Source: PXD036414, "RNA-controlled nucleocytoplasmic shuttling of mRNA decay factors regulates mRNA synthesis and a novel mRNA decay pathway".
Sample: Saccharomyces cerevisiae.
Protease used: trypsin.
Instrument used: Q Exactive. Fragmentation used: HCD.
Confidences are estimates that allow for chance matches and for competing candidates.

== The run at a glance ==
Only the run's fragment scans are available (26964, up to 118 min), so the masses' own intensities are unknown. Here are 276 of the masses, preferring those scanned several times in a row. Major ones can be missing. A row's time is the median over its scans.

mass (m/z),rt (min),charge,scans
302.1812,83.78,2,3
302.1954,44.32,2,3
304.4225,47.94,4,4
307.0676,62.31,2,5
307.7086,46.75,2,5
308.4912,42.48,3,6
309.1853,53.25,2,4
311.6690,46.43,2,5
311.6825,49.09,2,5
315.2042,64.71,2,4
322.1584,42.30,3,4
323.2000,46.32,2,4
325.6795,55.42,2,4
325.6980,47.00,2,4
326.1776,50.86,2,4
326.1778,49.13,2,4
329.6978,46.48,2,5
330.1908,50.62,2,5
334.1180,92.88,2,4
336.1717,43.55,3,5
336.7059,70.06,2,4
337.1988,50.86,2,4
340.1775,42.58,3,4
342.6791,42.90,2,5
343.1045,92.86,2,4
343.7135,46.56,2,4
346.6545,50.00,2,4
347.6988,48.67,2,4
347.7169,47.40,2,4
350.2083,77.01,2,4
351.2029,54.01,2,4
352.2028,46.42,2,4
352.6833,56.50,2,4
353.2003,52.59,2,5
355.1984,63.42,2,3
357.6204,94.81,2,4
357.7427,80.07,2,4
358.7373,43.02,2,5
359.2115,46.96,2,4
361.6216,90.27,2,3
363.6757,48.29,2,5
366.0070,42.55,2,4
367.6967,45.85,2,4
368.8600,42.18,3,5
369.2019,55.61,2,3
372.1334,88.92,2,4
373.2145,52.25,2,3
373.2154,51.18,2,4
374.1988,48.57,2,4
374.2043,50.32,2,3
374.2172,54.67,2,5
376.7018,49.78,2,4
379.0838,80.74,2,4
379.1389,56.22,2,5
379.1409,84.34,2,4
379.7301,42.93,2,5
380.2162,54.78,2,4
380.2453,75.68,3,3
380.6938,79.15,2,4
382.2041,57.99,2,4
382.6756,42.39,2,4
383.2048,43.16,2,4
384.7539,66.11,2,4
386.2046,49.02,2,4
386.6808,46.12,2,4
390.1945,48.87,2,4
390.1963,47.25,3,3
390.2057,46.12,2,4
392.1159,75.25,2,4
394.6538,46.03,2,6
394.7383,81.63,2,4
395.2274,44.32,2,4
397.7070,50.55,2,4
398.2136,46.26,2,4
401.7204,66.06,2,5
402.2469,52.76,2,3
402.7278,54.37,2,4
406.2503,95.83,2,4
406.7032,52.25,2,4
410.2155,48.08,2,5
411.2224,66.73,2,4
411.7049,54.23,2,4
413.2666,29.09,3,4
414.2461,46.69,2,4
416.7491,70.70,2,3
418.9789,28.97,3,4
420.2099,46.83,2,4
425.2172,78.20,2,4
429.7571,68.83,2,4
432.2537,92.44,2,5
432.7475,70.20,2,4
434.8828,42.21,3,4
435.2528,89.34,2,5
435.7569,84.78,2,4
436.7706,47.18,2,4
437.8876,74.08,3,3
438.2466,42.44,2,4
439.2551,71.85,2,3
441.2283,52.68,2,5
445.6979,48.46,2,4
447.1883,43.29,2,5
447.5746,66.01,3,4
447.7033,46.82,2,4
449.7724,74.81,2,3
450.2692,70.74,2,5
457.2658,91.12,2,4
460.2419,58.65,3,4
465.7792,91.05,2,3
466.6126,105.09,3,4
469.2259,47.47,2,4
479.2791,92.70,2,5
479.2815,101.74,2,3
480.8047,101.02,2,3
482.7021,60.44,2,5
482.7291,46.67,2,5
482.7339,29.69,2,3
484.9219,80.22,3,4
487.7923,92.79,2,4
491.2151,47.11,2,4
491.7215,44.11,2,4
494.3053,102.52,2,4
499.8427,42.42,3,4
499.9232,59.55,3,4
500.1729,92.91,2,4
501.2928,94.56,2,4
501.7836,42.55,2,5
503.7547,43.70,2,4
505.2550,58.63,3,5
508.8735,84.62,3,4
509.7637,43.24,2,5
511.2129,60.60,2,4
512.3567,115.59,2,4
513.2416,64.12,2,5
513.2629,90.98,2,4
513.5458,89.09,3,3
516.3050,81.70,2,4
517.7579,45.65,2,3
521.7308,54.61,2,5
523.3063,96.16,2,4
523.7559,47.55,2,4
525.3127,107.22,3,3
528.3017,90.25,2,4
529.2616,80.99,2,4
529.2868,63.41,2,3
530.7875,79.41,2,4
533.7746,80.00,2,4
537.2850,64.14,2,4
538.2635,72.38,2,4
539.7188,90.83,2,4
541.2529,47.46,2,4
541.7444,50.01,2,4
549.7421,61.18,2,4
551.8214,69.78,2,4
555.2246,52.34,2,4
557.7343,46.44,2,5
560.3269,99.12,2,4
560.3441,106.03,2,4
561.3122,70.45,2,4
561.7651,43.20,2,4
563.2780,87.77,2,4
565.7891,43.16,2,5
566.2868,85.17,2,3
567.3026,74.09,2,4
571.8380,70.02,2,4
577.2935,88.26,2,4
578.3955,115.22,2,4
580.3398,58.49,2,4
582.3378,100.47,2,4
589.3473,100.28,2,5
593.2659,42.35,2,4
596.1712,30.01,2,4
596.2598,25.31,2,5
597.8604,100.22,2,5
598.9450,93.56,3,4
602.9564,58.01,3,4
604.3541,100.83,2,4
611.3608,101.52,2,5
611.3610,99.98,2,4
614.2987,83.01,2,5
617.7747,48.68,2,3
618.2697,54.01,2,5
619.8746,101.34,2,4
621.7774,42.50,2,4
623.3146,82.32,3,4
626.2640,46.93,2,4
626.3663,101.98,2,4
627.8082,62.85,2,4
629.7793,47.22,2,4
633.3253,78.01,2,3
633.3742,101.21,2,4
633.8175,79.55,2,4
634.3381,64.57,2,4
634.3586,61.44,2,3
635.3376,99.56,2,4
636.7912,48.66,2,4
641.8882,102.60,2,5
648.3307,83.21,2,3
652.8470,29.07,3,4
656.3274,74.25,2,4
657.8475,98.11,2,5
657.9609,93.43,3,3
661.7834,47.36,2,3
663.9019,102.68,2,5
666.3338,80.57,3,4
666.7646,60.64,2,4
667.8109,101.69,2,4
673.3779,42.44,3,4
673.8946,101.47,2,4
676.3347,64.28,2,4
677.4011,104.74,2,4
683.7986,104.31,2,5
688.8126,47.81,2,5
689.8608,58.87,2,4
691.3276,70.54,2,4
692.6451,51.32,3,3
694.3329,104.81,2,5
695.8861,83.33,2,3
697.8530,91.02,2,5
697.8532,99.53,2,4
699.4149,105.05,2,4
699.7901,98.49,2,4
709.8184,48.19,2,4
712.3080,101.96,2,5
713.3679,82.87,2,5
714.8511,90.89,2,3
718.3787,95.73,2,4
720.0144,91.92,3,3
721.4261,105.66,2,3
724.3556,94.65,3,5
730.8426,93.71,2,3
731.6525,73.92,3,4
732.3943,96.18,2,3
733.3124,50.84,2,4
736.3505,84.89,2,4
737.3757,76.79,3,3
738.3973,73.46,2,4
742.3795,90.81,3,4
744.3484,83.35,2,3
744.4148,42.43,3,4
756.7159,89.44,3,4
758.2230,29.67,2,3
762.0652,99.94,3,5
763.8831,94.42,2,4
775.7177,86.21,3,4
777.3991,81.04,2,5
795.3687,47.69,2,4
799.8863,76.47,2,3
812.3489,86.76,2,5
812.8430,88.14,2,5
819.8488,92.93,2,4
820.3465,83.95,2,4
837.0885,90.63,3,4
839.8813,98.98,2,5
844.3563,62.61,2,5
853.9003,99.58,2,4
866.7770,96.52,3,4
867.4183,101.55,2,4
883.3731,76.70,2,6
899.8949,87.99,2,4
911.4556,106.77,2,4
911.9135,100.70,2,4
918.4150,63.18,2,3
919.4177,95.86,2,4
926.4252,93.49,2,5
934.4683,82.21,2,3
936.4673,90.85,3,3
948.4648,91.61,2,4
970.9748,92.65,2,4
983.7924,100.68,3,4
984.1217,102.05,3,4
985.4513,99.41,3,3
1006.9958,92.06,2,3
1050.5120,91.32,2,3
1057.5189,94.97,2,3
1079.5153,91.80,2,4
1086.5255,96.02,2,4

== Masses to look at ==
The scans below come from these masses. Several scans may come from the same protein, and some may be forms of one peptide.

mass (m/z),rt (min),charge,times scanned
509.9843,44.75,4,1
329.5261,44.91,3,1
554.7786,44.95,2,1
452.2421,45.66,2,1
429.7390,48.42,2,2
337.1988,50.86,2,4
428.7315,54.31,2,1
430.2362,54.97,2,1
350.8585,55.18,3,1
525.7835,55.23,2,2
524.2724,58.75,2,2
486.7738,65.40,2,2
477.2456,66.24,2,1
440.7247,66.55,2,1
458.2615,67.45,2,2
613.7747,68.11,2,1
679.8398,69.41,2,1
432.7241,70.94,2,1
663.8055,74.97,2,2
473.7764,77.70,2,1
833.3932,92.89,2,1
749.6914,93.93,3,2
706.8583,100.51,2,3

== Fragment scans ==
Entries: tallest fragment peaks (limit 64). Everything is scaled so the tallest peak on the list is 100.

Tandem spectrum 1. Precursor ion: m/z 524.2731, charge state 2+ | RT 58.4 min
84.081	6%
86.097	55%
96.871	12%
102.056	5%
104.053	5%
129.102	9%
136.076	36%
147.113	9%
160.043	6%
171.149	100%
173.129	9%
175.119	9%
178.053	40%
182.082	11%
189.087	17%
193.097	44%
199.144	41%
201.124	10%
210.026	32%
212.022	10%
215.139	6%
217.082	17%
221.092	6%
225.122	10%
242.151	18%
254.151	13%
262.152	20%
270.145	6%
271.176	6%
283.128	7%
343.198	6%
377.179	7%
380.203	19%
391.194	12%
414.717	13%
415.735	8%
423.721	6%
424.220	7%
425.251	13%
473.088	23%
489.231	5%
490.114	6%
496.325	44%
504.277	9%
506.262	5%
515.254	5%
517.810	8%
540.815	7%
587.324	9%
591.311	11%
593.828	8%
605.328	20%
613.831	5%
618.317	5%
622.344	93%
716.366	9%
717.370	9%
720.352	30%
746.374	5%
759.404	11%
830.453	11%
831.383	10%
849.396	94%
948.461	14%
Matches:
1) VVEDTISER (confidence 0.99)
From: Ribosomal RNA-processing protein 14 (RRP14, P36080)
Labelled peaks:
- 171.15: a2
- 849.40: y7
- 86.10: Imm-L/I
- 199.14: b2
- 720.35: y6
- 605.33: y5
- 948.46: y8
- 391.19: y3
- 831.38: y7-H2O
- 175.12: y1
- 504.28: y4
- 102.06: Imm-E

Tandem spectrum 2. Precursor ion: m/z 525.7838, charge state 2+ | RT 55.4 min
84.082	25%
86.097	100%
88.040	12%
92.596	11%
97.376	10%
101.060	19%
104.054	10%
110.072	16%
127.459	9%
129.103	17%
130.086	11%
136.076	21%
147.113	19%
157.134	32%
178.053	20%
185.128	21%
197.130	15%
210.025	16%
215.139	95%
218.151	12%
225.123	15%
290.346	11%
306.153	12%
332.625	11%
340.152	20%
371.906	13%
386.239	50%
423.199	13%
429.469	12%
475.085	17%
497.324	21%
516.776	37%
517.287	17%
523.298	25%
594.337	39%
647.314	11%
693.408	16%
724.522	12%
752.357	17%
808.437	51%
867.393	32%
Matches:
1) EIDVAHPAAK (confidence 0.99)
From: T-complex protein 1 subunit gamma (CCT3, P39077)
Labelled peaks:
- 86.10: Imm-L/I
- 215.14: a2
- 808.44: y8
- 386.24: y4
- 594.34: y6
- 516.78: precursor-H2O^2
- 84.08: Imm-K-NH3
- 523.30: y5
- 340.15: b3-H2O
- 147.11: y1
- 129.10: y1-H2O
- 110.07: Imm-H
- 693.41: y7
- 225.12: b2-H2O
- 423.20: internal DVAH
- 88.04: Imm-D
- 218.15: y2
- 647.31: b6-H2O
- 130.09: y1-NH3

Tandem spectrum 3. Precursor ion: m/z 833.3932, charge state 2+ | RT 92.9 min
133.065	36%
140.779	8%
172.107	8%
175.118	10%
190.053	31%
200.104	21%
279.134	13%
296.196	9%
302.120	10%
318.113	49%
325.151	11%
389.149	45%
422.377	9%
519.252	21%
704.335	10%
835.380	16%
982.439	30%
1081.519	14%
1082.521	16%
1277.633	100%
Matches:
1) [Acetyl]-M[Oxidation]QAPVVFMNASQER (confidence 0.99)
From: T-complex protein 1 subunit gamma (CCT3, P39077)
Labelled peaks:
- 1277.63: y11
- 318.11: b2
- 389.15: b3
- 190.05: b1
- 982.44: y8
- 519.25: y4
- 200.10: internal QA
- 1082.52: y9 M+1
- 835.38: y7
- 1081.52: y9
- 325.15: b3-CH4SO
- 704.34: y6
- 175.12: y1
- 296.20: internal PVV
- 172.11: internal QA-CO

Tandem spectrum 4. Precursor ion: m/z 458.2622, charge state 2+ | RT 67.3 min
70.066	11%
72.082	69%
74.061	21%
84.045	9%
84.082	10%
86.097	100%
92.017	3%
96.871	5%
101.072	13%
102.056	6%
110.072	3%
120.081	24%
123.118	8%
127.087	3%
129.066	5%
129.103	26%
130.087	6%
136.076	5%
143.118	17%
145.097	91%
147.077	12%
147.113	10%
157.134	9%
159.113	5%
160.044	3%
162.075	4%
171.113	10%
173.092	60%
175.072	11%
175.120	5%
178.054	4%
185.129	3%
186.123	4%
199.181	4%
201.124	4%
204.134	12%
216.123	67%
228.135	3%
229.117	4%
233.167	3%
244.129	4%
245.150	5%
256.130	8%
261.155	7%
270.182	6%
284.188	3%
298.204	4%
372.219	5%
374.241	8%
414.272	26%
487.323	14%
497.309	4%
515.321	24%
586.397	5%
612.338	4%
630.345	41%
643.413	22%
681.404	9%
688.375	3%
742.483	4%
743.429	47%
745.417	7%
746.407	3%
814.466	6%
Matches:
1) TAIDTPLGK (confidence 0.99)
From: Pentafunctional AROM polypeptide (ARO1, P08566)
Labelled peaks:
- 86.10: Imm-L/I
- 145.10: a2
- 173.09: b2
- 743.43: y7
- 630.35: y6
- 414.27: y4
- 129.10: y1-H2O
- 515.32: y5
- 74.06: a1
- 143.12: internal LG-CO
- 204.13: y2
- 70.07: Imm-P
- 171.11: internal LG
- 84.08: Imm-K-NH3
- 147.11: y1
- 157.13: internal AI-CO
- 814.47: y8
- 130.09: y1-NH3
- 372.22: y7^2
- 612.34: y6-H2O
- 186.12: y2-H2O
- 201.12: internal ID-CO
- 497.31: y5-H2O
- 229.12: internal ID
- 185.13: internal AI

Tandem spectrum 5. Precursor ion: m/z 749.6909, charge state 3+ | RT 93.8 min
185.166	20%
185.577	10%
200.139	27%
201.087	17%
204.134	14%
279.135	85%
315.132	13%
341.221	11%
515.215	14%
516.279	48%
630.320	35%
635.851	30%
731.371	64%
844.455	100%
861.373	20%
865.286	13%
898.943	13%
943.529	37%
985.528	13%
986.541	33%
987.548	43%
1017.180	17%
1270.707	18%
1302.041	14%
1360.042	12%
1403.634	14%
Matches:
1) GVQDDFQAEADQVLTNPNTGK (confidence 0.90)
From: Low-affinity glucose transporter HXT3 (HXT3, P32466)
Labelled peaks:
- 844.46: y8
- 731.37: y7
- 516.28: y5
- 943.53: y9
- 630.32: y6
- 861.37: b8
- 201.09: internal AE
- 515.22: b5
- 1403.63: b13
- 204.13: y2
- 315.13: internal ADQ
- 341.22: internal QVL

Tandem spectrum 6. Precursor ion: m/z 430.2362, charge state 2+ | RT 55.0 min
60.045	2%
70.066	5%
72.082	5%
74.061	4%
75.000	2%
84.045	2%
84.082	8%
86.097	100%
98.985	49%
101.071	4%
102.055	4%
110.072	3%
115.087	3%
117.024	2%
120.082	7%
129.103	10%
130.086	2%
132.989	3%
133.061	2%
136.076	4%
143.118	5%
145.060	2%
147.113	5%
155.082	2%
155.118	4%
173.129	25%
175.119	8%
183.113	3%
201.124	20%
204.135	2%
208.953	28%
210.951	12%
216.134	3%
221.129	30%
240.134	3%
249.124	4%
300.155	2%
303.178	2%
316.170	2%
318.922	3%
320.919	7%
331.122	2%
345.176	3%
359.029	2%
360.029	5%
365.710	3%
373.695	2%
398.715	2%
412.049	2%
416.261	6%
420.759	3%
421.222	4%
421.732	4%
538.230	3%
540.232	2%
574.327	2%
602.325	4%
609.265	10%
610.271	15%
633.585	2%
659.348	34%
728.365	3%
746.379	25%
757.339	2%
Matches:
1) LSGGELQR (confidence 0.99)
From: Translation initiation factor RLI1 (RLI1, Q03195)
Labelled peaks:
- 86.10: Imm-L/I
- 659.35: y6
- 746.38: y7
- 173.13: a2
- 201.12: b2
- 175.12: y1
- 416.26: y3
- 102.06: Imm-E
- 101.07: Imm-Q
- 602.33: y5
- 183.11: b2-H2O
- 728.37: y7-H2O
- 240.13: b3-H2O
- 84.05: Imm-E-H2O
- 60.05: Imm-S
- 300.16: internal GEL
- 303.18: y2
- 373.70: y7^2
- 145.06: internal SG
- 331.12: internal SGGE

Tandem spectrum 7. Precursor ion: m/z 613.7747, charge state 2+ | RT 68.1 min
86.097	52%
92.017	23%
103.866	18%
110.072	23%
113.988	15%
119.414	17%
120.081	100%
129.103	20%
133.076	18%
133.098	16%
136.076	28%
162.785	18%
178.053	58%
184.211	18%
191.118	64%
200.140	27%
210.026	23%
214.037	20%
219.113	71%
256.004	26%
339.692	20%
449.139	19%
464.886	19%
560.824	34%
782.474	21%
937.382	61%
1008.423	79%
Matches:
1) FAAGELC[Carbamidomethyl]EDSK (confidence 0.60)
2) something else (confidence 0.40)
From: NAD(+) kinase (UTR1, P21373), if the peptide is right
Labelled peaks:
- 120.08: Imm-F
- 1008.42: y9
- 219.11: b2
- 191.12: a2
- 937.38: y8
- 86.10: Imm-L/I
- 129.10: y1-H2O

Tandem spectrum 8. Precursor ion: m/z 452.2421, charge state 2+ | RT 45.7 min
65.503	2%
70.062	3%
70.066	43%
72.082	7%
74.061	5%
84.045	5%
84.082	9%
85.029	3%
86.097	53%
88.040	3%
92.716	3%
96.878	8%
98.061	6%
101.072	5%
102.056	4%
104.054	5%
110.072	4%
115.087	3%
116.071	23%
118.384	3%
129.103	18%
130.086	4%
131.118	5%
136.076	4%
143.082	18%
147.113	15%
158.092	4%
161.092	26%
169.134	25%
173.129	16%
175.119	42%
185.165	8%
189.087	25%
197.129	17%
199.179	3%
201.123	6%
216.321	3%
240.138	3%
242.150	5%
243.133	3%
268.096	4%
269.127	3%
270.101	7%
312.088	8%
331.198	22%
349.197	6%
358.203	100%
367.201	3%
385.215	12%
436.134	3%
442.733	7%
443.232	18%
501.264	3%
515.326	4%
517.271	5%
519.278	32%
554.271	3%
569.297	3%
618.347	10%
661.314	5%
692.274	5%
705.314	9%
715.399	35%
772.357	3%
Matches:
1) STPVSTPSK (confidence 0.99)
From: Proteasome-interacting protein CIC1 (CIC1, P38779)
Labelled peaks:
- 358.20: y7^2
- 70.07: Imm-P
- 715.40: y7
- 519.28: y5
- 161.09: a2
- 169.13: internal PV-CO
- 189.09: b2
- 331.20: y3
- 129.10: y1-H2O
- 197.13: internal PV
- 147.11: y1
- 618.35: y6
- 84.08: Imm-K-NH3
- 72.08: Imm-V
- 349.20: y7-H2O^2
- 74.06: Imm-T
- 130.09: y1-NH3
- 367.20: b4-H2O
- 501.26: y5-H2O
- 569.30: internal PVSTPS

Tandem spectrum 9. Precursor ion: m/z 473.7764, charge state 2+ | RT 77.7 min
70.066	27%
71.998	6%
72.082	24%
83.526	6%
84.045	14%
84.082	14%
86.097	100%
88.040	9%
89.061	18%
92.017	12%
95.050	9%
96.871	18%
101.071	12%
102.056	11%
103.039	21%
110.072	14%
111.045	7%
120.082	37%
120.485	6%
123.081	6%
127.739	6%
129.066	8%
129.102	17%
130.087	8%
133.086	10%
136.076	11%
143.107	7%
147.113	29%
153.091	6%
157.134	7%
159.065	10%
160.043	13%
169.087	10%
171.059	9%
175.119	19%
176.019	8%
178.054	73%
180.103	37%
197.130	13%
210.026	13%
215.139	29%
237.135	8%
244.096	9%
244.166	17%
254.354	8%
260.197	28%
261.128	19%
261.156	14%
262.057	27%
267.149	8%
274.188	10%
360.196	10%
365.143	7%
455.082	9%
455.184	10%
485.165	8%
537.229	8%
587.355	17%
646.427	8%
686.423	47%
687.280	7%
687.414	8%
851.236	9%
Matches:
1) IM[Oxidation]VLAEVR (confidence 0.95)
From: Elongator complex protein 1 (IKI3, Q06706)
Labelled peaks:
- 86.10: Imm-L/I
- 686.42: y6
- 72.08: Imm-V
- 175.12: y1
- 261.13: b2
- 587.36: y5
- 84.05: Imm-E-H2O
- 197.13: b2-CH4SO
- 102.06: Imm-E
- 360.20: b3
- 274.19: y2

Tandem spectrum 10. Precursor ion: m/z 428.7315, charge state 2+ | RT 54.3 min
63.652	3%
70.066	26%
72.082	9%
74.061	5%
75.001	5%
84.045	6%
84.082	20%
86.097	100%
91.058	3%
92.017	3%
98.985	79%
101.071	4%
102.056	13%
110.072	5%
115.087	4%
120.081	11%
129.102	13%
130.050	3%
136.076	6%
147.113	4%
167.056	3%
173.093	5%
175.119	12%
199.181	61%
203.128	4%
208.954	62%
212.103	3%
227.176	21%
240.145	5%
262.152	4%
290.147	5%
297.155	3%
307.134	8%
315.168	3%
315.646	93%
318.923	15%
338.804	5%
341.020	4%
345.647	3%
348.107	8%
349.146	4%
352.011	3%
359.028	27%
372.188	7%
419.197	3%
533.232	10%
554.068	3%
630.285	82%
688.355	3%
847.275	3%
Matches:
1) ILPNEDR (confidence 0.98)
From: ATP-dependent RNA helicase HAS1 (HAS1, Q03532)
Labelled peaks:
- 86.10: Imm-L/I
- 315.65: y5^2
- 630.29: y5
- 199.18: a2
- 70.07: Imm-P
- 227.18: b2
- 102.06: Imm-E
- 175.12: y1
- 533.23: y4
- 307.13: y5-NH3^2
- 372.19: y6^2
- 84.05: Imm-E-H2O
- 290.15: y2
- 212.10: internal PN

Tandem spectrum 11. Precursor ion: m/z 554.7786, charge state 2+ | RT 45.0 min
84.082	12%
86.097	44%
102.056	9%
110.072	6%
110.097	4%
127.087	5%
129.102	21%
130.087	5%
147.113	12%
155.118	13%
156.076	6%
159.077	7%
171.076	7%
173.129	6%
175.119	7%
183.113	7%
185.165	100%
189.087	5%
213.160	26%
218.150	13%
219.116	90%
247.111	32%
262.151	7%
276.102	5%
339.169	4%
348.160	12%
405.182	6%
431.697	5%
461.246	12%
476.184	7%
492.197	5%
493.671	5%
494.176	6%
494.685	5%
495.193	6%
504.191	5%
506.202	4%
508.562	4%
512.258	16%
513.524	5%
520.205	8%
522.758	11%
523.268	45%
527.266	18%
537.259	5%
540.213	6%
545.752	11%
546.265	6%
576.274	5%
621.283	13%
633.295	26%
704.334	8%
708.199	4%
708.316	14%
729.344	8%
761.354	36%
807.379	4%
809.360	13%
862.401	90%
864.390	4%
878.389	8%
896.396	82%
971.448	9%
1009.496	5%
Matches:
1) VISTSGSNSEK (confidence 0.99)
From: Protein MAM3 (MAM3, Q12296)
Labelled peaks:
- 185.17: a2
- 896.40: y9
- 86.10: Imm-L/I
- 213.16: b2
- 129.10: y1-H2O
- 708.32: y7
- 621.28: y6
- 809.36: y8
- 147.11: y1
- 84.08: Imm-K-NH3
- 102.06: Imm-E
- 729.34: b8-NH3
- 878.39: y9-H2O
- 546.27: precursor-NH3^2
- 405.18: y8^2
- 130.09: y1-NH3

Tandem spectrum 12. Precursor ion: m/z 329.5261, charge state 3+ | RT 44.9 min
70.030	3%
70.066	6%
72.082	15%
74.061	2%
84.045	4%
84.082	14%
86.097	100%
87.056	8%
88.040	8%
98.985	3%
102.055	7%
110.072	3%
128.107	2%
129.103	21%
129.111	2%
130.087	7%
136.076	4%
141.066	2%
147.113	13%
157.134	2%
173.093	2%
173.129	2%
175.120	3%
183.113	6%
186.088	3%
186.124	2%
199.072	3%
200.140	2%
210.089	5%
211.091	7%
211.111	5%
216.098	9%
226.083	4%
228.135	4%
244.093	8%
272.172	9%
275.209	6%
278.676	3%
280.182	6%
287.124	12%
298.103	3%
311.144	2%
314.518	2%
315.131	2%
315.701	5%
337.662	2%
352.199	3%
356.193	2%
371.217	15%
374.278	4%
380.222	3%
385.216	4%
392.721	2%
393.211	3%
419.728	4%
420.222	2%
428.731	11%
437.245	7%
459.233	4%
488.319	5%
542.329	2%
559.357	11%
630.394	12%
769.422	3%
Matches:
1) LNEAANVKK (confidence 0.99)
From: GMP synthase [glutamine-hydrolyzing] (GUA1, P38625)
Labelled peaks:
- 86.10: Imm-L/I
- 129.10: y1-H2O
- 371.22: y7-H2O^2
- 72.08: Imm-V
- 84.08: Imm-K-NH3
- 147.11: y1
- 630.39: y6
- 428.73: y8-NH3^2
- 559.36: y5
- 216.10: internal NE-CO
- 87.06: Imm-N
- 244.09: internal NE
- 437.25: y8^2
- 130.09: y1-NH3
- 102.06: Imm-E
- 275.21: y2
- 280.18: y5^2
- 315.70: y6^2
- 488.32: y4
- 211.11: b2-NH3
- 374.28: y3
- 84.05: Imm-E-H2O
- 228.14: b2
- 226.08: internal NE-H2O
- 186.09: internal AN
- 380.22: y7^2
- 74.06: y1^2
- 542.33: y5-NH3
- 315.13: internal NEA
- 200.14: a2
- 356.19: internal AANV

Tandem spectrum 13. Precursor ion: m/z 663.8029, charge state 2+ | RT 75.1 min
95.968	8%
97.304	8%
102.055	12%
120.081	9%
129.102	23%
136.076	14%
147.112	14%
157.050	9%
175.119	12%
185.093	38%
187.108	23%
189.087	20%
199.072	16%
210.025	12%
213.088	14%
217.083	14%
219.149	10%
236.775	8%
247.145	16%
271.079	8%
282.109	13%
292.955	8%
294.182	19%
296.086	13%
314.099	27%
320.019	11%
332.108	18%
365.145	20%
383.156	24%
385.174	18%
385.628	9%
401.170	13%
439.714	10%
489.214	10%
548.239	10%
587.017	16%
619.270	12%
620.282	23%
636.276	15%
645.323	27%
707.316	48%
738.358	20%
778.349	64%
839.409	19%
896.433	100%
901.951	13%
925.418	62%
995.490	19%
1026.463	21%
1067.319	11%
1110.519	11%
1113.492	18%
Matches:
1) ESDVGTNC[Carbamidomethyl]GLFK (confidence 0.99)
From: T-complex protein 1 subunit gamma (CCT3, P39077)
Labelled peaks:
- 896.43: y8
- 314.10: b3-H2O
- 129.10: y1-H2O
- 738.36: y6
- 189.09: a2
- 839.41: y7
- 294.18: y2
- 995.49: y9
- 332.11: b3
- 199.07: b2-H2O
- 147.11: y1
- 217.08: b2
- 102.06: a1
- 1110.52: y10
- 439.71: y8-H2O^2
- 120.08: Imm-F

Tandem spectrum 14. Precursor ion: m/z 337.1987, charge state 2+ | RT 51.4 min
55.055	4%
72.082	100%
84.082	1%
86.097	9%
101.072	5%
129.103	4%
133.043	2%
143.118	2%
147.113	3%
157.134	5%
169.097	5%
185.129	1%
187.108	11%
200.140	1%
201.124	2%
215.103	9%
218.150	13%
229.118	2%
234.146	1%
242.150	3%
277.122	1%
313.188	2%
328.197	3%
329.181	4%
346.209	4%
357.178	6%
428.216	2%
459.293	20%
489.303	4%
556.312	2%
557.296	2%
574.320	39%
Matches:
1) DVLGAAK (confidence 0.85)
2) something else (confidence 0.15)
From: ATP-dependent RNA helicase HAS1 (HAS1, Q03532)
Labelled peaks:
- 72.08: Imm-V
- 459.29: y5
- 218.15: y2
- 187.11: a2
- 215.10: b2
- 86.10: Imm-L/I
- 346.21: y4
- 129.10: y1-H2O
- 329.18: y4-NH3
- 242.15: internal LGA
- 328.20: y4-H2O
- 147.11: y1
- 201.12: y2-NH3
- 313.19: internal LGAA
- 200.14: y2-H2O
- 84.08: Imm-K-NH3

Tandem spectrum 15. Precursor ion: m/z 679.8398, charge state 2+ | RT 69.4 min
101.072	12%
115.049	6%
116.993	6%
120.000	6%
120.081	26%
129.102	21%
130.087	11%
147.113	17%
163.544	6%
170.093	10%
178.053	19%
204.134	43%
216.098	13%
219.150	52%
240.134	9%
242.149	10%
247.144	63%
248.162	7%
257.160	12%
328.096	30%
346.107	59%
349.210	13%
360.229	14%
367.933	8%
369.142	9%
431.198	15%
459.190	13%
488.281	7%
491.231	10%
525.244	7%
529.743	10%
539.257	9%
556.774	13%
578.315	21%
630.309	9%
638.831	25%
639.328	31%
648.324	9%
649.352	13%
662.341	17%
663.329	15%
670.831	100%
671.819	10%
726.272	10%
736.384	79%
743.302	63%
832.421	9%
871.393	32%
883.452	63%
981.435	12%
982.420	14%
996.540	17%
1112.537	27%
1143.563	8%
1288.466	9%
Matches:
1) QSM[Oxidation]LFSATQTTK (confidence 0.99)
From: ATP-dependent RNA helicase HAS1 (HAS1, Q03532)
Labelled peaks:
- 670.83: precursor-H2O^2
- 736.38: y7
- 883.45: y8
- 346.11: b3-NH3
- 120.08: Imm-F
- 578.32: y5
- 129.10: y1-H2O
- 147.11: y1
- 996.54: y9
- 649.35: y6
- 459.19: b4-NH3
- 349.21: y3
- 216.10: b2
- 101.07: a1
- 130.09: y1-NH3
- 1143.56: y10
- 248.16: y2

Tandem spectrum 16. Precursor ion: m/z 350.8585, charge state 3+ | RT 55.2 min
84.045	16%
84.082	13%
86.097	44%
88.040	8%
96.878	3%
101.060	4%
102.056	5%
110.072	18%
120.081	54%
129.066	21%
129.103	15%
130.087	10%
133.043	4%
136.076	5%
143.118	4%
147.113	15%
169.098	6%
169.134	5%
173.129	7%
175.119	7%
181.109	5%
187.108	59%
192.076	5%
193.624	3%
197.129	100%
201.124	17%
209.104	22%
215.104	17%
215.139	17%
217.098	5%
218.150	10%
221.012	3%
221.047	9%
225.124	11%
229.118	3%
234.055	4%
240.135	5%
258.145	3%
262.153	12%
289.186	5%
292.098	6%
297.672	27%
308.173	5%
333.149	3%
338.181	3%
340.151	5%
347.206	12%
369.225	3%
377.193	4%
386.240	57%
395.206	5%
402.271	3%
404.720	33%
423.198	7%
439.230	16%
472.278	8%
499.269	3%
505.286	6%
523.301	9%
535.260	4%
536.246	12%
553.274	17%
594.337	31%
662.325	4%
The same neutral mass as scan 2, in a different charge state and at about the same time. Recurring here: that scan's y1, y2, y4, y5 and y6.
Matches:
1) EIDVAHPAAK (confidence 0.99)
From: T-complex protein 1 subunit gamma (CCT3, P39077)
Labelled peaks:
- 386.24: y4
- 86.10: Imm-L/I
- 404.72: y8^2
- 594.34: y6
- 297.67: y6^2
- 110.07: Imm-H
- 201.12: y2-NH3
- 215.14: a2
- 84.05: Imm-E-H2O
- 147.11: y1
- 129.10: y1-H2O
- 84.08: Imm-K-NH3
- 347.21: y7^2
- 262.15: y5^2
- 225.12: b2-H2O
- 218.15: y2
- 130.09: y1-NH3
- 523.30: y5
- 88.04: Imm-D
- 423.20: internal DVAH
- 308.17: internal VAH
- 340.15: b3-H2O
- 240.14: internal PAA
- 102.06: a1
- 289.19: y3
- 377.19: internal AHPA
- 193.62: y4^2

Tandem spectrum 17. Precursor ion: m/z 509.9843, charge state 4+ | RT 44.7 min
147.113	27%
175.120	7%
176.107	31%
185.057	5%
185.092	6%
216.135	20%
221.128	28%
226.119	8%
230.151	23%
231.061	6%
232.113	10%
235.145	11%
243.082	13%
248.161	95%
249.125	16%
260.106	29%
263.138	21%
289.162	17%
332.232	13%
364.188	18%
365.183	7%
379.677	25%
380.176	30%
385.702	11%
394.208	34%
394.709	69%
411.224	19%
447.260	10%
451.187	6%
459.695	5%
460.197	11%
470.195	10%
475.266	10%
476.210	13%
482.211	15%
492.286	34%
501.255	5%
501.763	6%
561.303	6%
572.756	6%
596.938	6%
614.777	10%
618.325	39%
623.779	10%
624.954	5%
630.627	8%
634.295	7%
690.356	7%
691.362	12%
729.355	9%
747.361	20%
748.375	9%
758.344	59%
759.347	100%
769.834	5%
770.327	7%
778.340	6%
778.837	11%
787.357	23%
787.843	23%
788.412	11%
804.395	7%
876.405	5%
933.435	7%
Matches:
1) FTSKPQDENNEEGNN[Deamidated]GKK (confidence 0.98)
From: Proteasome-interacting protein CIC1 (CIC1, P38779)
Labelled peaks:
- 618.33: y6
- 221.13: a2
- 147.11: y1
- 787.36: b7-NH3
- 747.36: y7
- 249.13: b2
- 332.23: y3
- 778.84: y14-NH3^2
- 447.26: y4
- 729.36: y7-H2O
- 630.63: y17^3
- 933.44: b8
- 365.18: y7-H2O^2
- 804.40: b7
- 778.34: y14-H2O^2
- 572.76: b10-NH3^2
- 561.30: b5
- 596.94: y16^3
- 876.41: y8

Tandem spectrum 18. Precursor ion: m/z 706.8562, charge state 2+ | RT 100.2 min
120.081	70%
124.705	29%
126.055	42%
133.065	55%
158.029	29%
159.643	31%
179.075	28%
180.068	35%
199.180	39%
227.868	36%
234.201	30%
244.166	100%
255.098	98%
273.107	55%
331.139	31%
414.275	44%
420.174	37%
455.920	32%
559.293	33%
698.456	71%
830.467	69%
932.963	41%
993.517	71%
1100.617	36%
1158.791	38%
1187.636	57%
Matches:
1) [Acetyl]-TEFYSDTIGLPK (confidence 0.90)
From: Lanosterol synthase ERG7 (ERG7, P38604)
Labelled peaks:
- 244.17: y2
- 255.10: b2-H2O
- 993.52: y9
- 120.08: Imm-F
- 830.47: y8
- 273.11: b2
- 414.28: y4
- 420.17: b3

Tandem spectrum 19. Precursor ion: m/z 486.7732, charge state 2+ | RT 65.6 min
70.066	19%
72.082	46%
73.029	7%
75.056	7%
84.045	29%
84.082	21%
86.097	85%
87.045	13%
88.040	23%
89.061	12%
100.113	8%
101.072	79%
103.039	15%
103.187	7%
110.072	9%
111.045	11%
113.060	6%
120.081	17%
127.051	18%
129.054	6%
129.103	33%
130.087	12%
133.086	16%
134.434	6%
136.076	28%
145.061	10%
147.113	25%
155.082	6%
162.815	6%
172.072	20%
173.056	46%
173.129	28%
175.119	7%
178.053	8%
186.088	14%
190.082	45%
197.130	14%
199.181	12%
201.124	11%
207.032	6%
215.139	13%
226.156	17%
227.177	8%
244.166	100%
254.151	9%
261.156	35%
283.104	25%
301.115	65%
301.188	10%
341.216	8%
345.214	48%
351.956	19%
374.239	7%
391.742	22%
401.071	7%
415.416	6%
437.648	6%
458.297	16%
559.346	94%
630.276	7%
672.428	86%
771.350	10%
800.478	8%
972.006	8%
Matches:
1) DGQITITPK (confidence 0.99)
From: Valine--tRNA ligase, mitochondrial (VAS1, P07806)
Labelled peaks:
- 244.17: y2
- 559.35: y5
- 672.43: y6
- 86.10: Imm-L/I
- 101.07: Imm-Q
- 301.12: b3
- 345.21: y3
- 173.06: b2
- 129.10: y1-H2O
- 84.05: Imm-Q-NH3
- 147.11: y1
- 283.10: b3-H2O
- 88.04: a1
- 391.74: y7-H2O^2
- 84.08: Imm-K-NH3
- 70.07: Imm-P
- 226.16: y2-H2O
- 458.30: y4
- 197.13: internal IT-H2O
- 186.09: internal GQ
- 215.14: internal IT
- 130.09: y1-NH3
- 145.06: a2

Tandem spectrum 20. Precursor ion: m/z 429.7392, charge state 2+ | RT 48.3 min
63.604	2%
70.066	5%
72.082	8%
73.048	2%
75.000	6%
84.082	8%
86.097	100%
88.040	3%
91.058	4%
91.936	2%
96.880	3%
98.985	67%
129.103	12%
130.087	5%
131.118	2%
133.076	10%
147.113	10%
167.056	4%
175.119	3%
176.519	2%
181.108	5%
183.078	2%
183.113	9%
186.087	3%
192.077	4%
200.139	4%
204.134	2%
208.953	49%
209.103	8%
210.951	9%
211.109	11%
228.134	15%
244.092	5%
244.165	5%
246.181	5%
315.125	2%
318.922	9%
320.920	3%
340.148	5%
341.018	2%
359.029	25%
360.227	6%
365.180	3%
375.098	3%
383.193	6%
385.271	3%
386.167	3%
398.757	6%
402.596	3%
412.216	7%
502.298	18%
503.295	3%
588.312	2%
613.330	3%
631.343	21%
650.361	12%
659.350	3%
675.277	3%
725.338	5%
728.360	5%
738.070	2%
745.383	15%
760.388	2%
Relative to scan 12, the neutral mass is about 128.09 Da lighter. Shared peaks include scan 12's b2 and y1. Shifted by that mass: scan 12's y3 to 246.18 (y2 here), y4 to 360.23 (y3 here), y6 to 502.30 (y5 here).
Matches:
1) LNEAANVK (confidence 0.99)
From: GMP synthase [glutamine-hydrolyzing] (GUA1, P38625)
Labelled peaks:
- 86.10: Imm-L/I
- 631.34: y6
- 502.30: y5
- 228.13: b2
- 745.38: y7
- 129.10: y1-H2O
- 211.11: b2-NH3
- 147.11: y1
- 72.08: Imm-V
- 84.08: Imm-K-NH3
- 360.23: y3
- 340.15: b3-NH3
- 728.36: y7-NH3
- 246.18: y2
- 130.09: y1-NH3
- 244.09: internal NE
- 200.14: a2
- 386.17: internal NEAA
- 613.33: y6-H2O
- 186.09: internal AN

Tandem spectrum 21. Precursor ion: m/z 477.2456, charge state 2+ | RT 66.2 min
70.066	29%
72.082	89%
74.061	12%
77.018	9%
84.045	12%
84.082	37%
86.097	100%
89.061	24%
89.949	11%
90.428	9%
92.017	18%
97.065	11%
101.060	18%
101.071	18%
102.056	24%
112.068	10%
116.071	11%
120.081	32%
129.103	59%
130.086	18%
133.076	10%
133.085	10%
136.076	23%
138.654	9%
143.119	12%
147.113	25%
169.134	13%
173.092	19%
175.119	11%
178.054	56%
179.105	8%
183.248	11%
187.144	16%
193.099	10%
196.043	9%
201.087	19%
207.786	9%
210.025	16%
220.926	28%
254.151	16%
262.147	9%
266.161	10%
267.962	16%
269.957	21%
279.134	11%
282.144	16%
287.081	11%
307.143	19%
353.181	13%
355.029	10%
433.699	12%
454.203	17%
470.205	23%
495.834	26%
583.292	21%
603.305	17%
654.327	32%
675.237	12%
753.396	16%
Matches:
1) EAVALYC[Carbamidomethyl]K (confidence 0.99)
From: Elongator complex protein 1 (IKI3, Q06706)
Labelled peaks:
- 86.10: Imm-L/I
- 72.08: Imm-V
- 129.10: y1-H2O
- 84.08: Imm-K-NH3
- 654.33: y5
- 147.11: y1
- 102.06: a1
- 136.08: Imm-Y
- 470.21: y3
- 583.29: y4
- 307.14: y2
- 201.09: b2
- 173.09: a2
- 130.09: y1-NH3
- 282.14: b3-H2O
- 753.40: y6
- 353.18: b4-H2O
- 84.05: Imm-E-H2O

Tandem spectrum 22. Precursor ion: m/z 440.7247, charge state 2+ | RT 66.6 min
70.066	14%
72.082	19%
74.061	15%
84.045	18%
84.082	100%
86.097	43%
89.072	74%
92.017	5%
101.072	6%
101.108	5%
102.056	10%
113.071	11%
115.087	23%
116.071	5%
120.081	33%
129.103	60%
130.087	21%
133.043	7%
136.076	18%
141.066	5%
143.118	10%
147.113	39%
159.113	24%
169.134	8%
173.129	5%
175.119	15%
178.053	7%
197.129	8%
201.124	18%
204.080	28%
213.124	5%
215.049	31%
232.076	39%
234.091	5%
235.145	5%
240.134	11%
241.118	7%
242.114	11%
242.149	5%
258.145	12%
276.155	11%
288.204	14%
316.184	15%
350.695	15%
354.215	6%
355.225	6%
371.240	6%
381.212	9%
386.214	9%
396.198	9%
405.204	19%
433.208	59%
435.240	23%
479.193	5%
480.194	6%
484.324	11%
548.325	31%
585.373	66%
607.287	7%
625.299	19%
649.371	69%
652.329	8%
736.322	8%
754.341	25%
Matches:
1) AC[Carbamidomethyl]TIM[Oxidation]LR (confidence 0.99)
From: T-complex protein 1 subunit gamma (CCT3, P39077)
Labelled peaks:
- 649.37: y5
- 585.37: y5-CH4SO
- 86.10: Imm-L/I
- 232.08: b2
- 548.33: y4
- 204.08: a2
- 435.24: y3
- 405.20: y6^2
- 74.06: Imm-T
- 175.12: y1
- 316.18: y5-H2O^2
- 288.20: y2
- 484.32: y4-CH4SO
- 396.20: y6-H2O^2
- 133.04: Imm-C(cam)
- 371.24: y3-CH4SO

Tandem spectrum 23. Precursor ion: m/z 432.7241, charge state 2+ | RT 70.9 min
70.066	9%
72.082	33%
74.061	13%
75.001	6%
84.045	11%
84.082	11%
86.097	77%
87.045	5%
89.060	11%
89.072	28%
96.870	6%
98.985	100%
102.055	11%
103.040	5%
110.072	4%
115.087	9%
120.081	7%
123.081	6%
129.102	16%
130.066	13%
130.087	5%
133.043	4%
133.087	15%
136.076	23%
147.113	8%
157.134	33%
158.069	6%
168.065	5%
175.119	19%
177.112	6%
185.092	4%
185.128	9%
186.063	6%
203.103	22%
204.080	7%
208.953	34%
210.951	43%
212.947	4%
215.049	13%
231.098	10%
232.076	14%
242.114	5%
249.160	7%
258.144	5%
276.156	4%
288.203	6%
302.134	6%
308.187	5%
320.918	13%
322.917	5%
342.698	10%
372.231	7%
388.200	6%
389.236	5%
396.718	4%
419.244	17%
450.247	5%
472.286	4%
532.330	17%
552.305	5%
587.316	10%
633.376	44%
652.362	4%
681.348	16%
Relative to scan 22, the neutral mass is about 16.00 Da lighter. Recurring here: that scan's b2, y1 and y2. Moved by the same mass: that scan's y3 to 419.24, y4 to 532.33, y5 to 633.38.
Matches:
1) AC[Carbamidomethyl]TIMLR (confidence 0.99)
From: T-complex protein 1 subunit gamma (CCT3, P39077)
Labelled peaks:
- 86.10: Imm-L/I
- 633.38: y5
- 175.12: y1
- 532.33: y4
- 419.24: y3
- 232.08: b2
- 74.06: Imm-T
- 204.08: a2
- 388.20: y6-H2O^2
- 288.20: y2
- 308.19: y5-H2O^2
- 133.04: Imm-C(cam)

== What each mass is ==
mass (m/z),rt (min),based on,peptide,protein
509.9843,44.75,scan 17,FTSKPQDENNEEGNN[Deamidated]GKK,CIC1
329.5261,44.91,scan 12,LNEAANVKK,GUA1
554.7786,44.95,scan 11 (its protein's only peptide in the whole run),VISTSGSNSEK,MAM3 (rests on one peptide)
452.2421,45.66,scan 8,STPVSTPSK,CIC1
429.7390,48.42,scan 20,LNEAANVK,GUA1
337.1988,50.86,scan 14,DVLGAAK,HAS1
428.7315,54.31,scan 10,ILPNEDR,HAS1
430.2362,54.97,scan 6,LSGGELQR,RLI1
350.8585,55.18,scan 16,EIDVAHPAAK,CCT3
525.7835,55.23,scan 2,EIDVAHPAAK,CCT3
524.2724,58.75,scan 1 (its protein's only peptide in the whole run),VVEDTISER,RRP14 (rests on one peptide)
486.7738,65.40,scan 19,DGQITITPK,VAS1
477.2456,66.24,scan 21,EAVALYC[Carbamidomethyl]K,IKI3
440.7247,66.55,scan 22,AC[Carbamidomethyl]TIM[Oxidation]LR,CCT3
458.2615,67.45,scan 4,TAIDTPLGK,ARO1
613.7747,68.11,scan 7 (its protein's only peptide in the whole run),FAAGELC[Carbamidomethyl]EDSK (uncertain),"UTR1, if the peptide is right (rests on one peptide)"
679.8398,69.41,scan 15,QSM[Oxidation]LFSATQTTK,HAS1
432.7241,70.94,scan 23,AC[Carbamidomethyl]TIMLR,CCT3
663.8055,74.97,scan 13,ESDVGTNC[Carbamidomethyl]GLFK,CCT3
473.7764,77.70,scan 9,IM[Oxidation]VLAEVR,IKI3
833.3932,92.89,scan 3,[Acetyl]-M[Oxidation]QAPVVFMNASQER,CCT3
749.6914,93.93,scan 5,GVQDDFQAEADQVLTNPNTGK,HXT3
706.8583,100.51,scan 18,[Acetyl]-TEFYSDTIGLPK,ERG7

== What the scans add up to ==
- Scans 2, 3, 13, 16, 22 and 23: 4 peptides of T-complex protein 1 subunit gamma (CCT3, P39077). These scans cover residues 1-14, 67-76, 345-356 and 376-382 of its 534 residues.
- Scans 8 and 17: 2 peptides of Proteasome-interacting protein CIC1 (CIC1, P38779). These scans cover residues 10-18 and 47-64 of its 376 residues.
- Scans 9 and 21: 2 peptides of Elongator complex protein 1 (IKI3, Q06706). These scans cover residues 743-750 and 1112-1119 of its 1349 residues.
- Scans 10, 14 and 15: 3 peptides of ATP-dependent RNA helicase HAS1 (HAS1, Q03532). These scans cover residues 81-87 and 216-234 of its 505 residues.
- Scans 12 and 20: 2 peptides of GMP synthase [glutamine-hydrolyzing] (GUA1, P38625). These scans cover residues 263-271 of its 525 residues.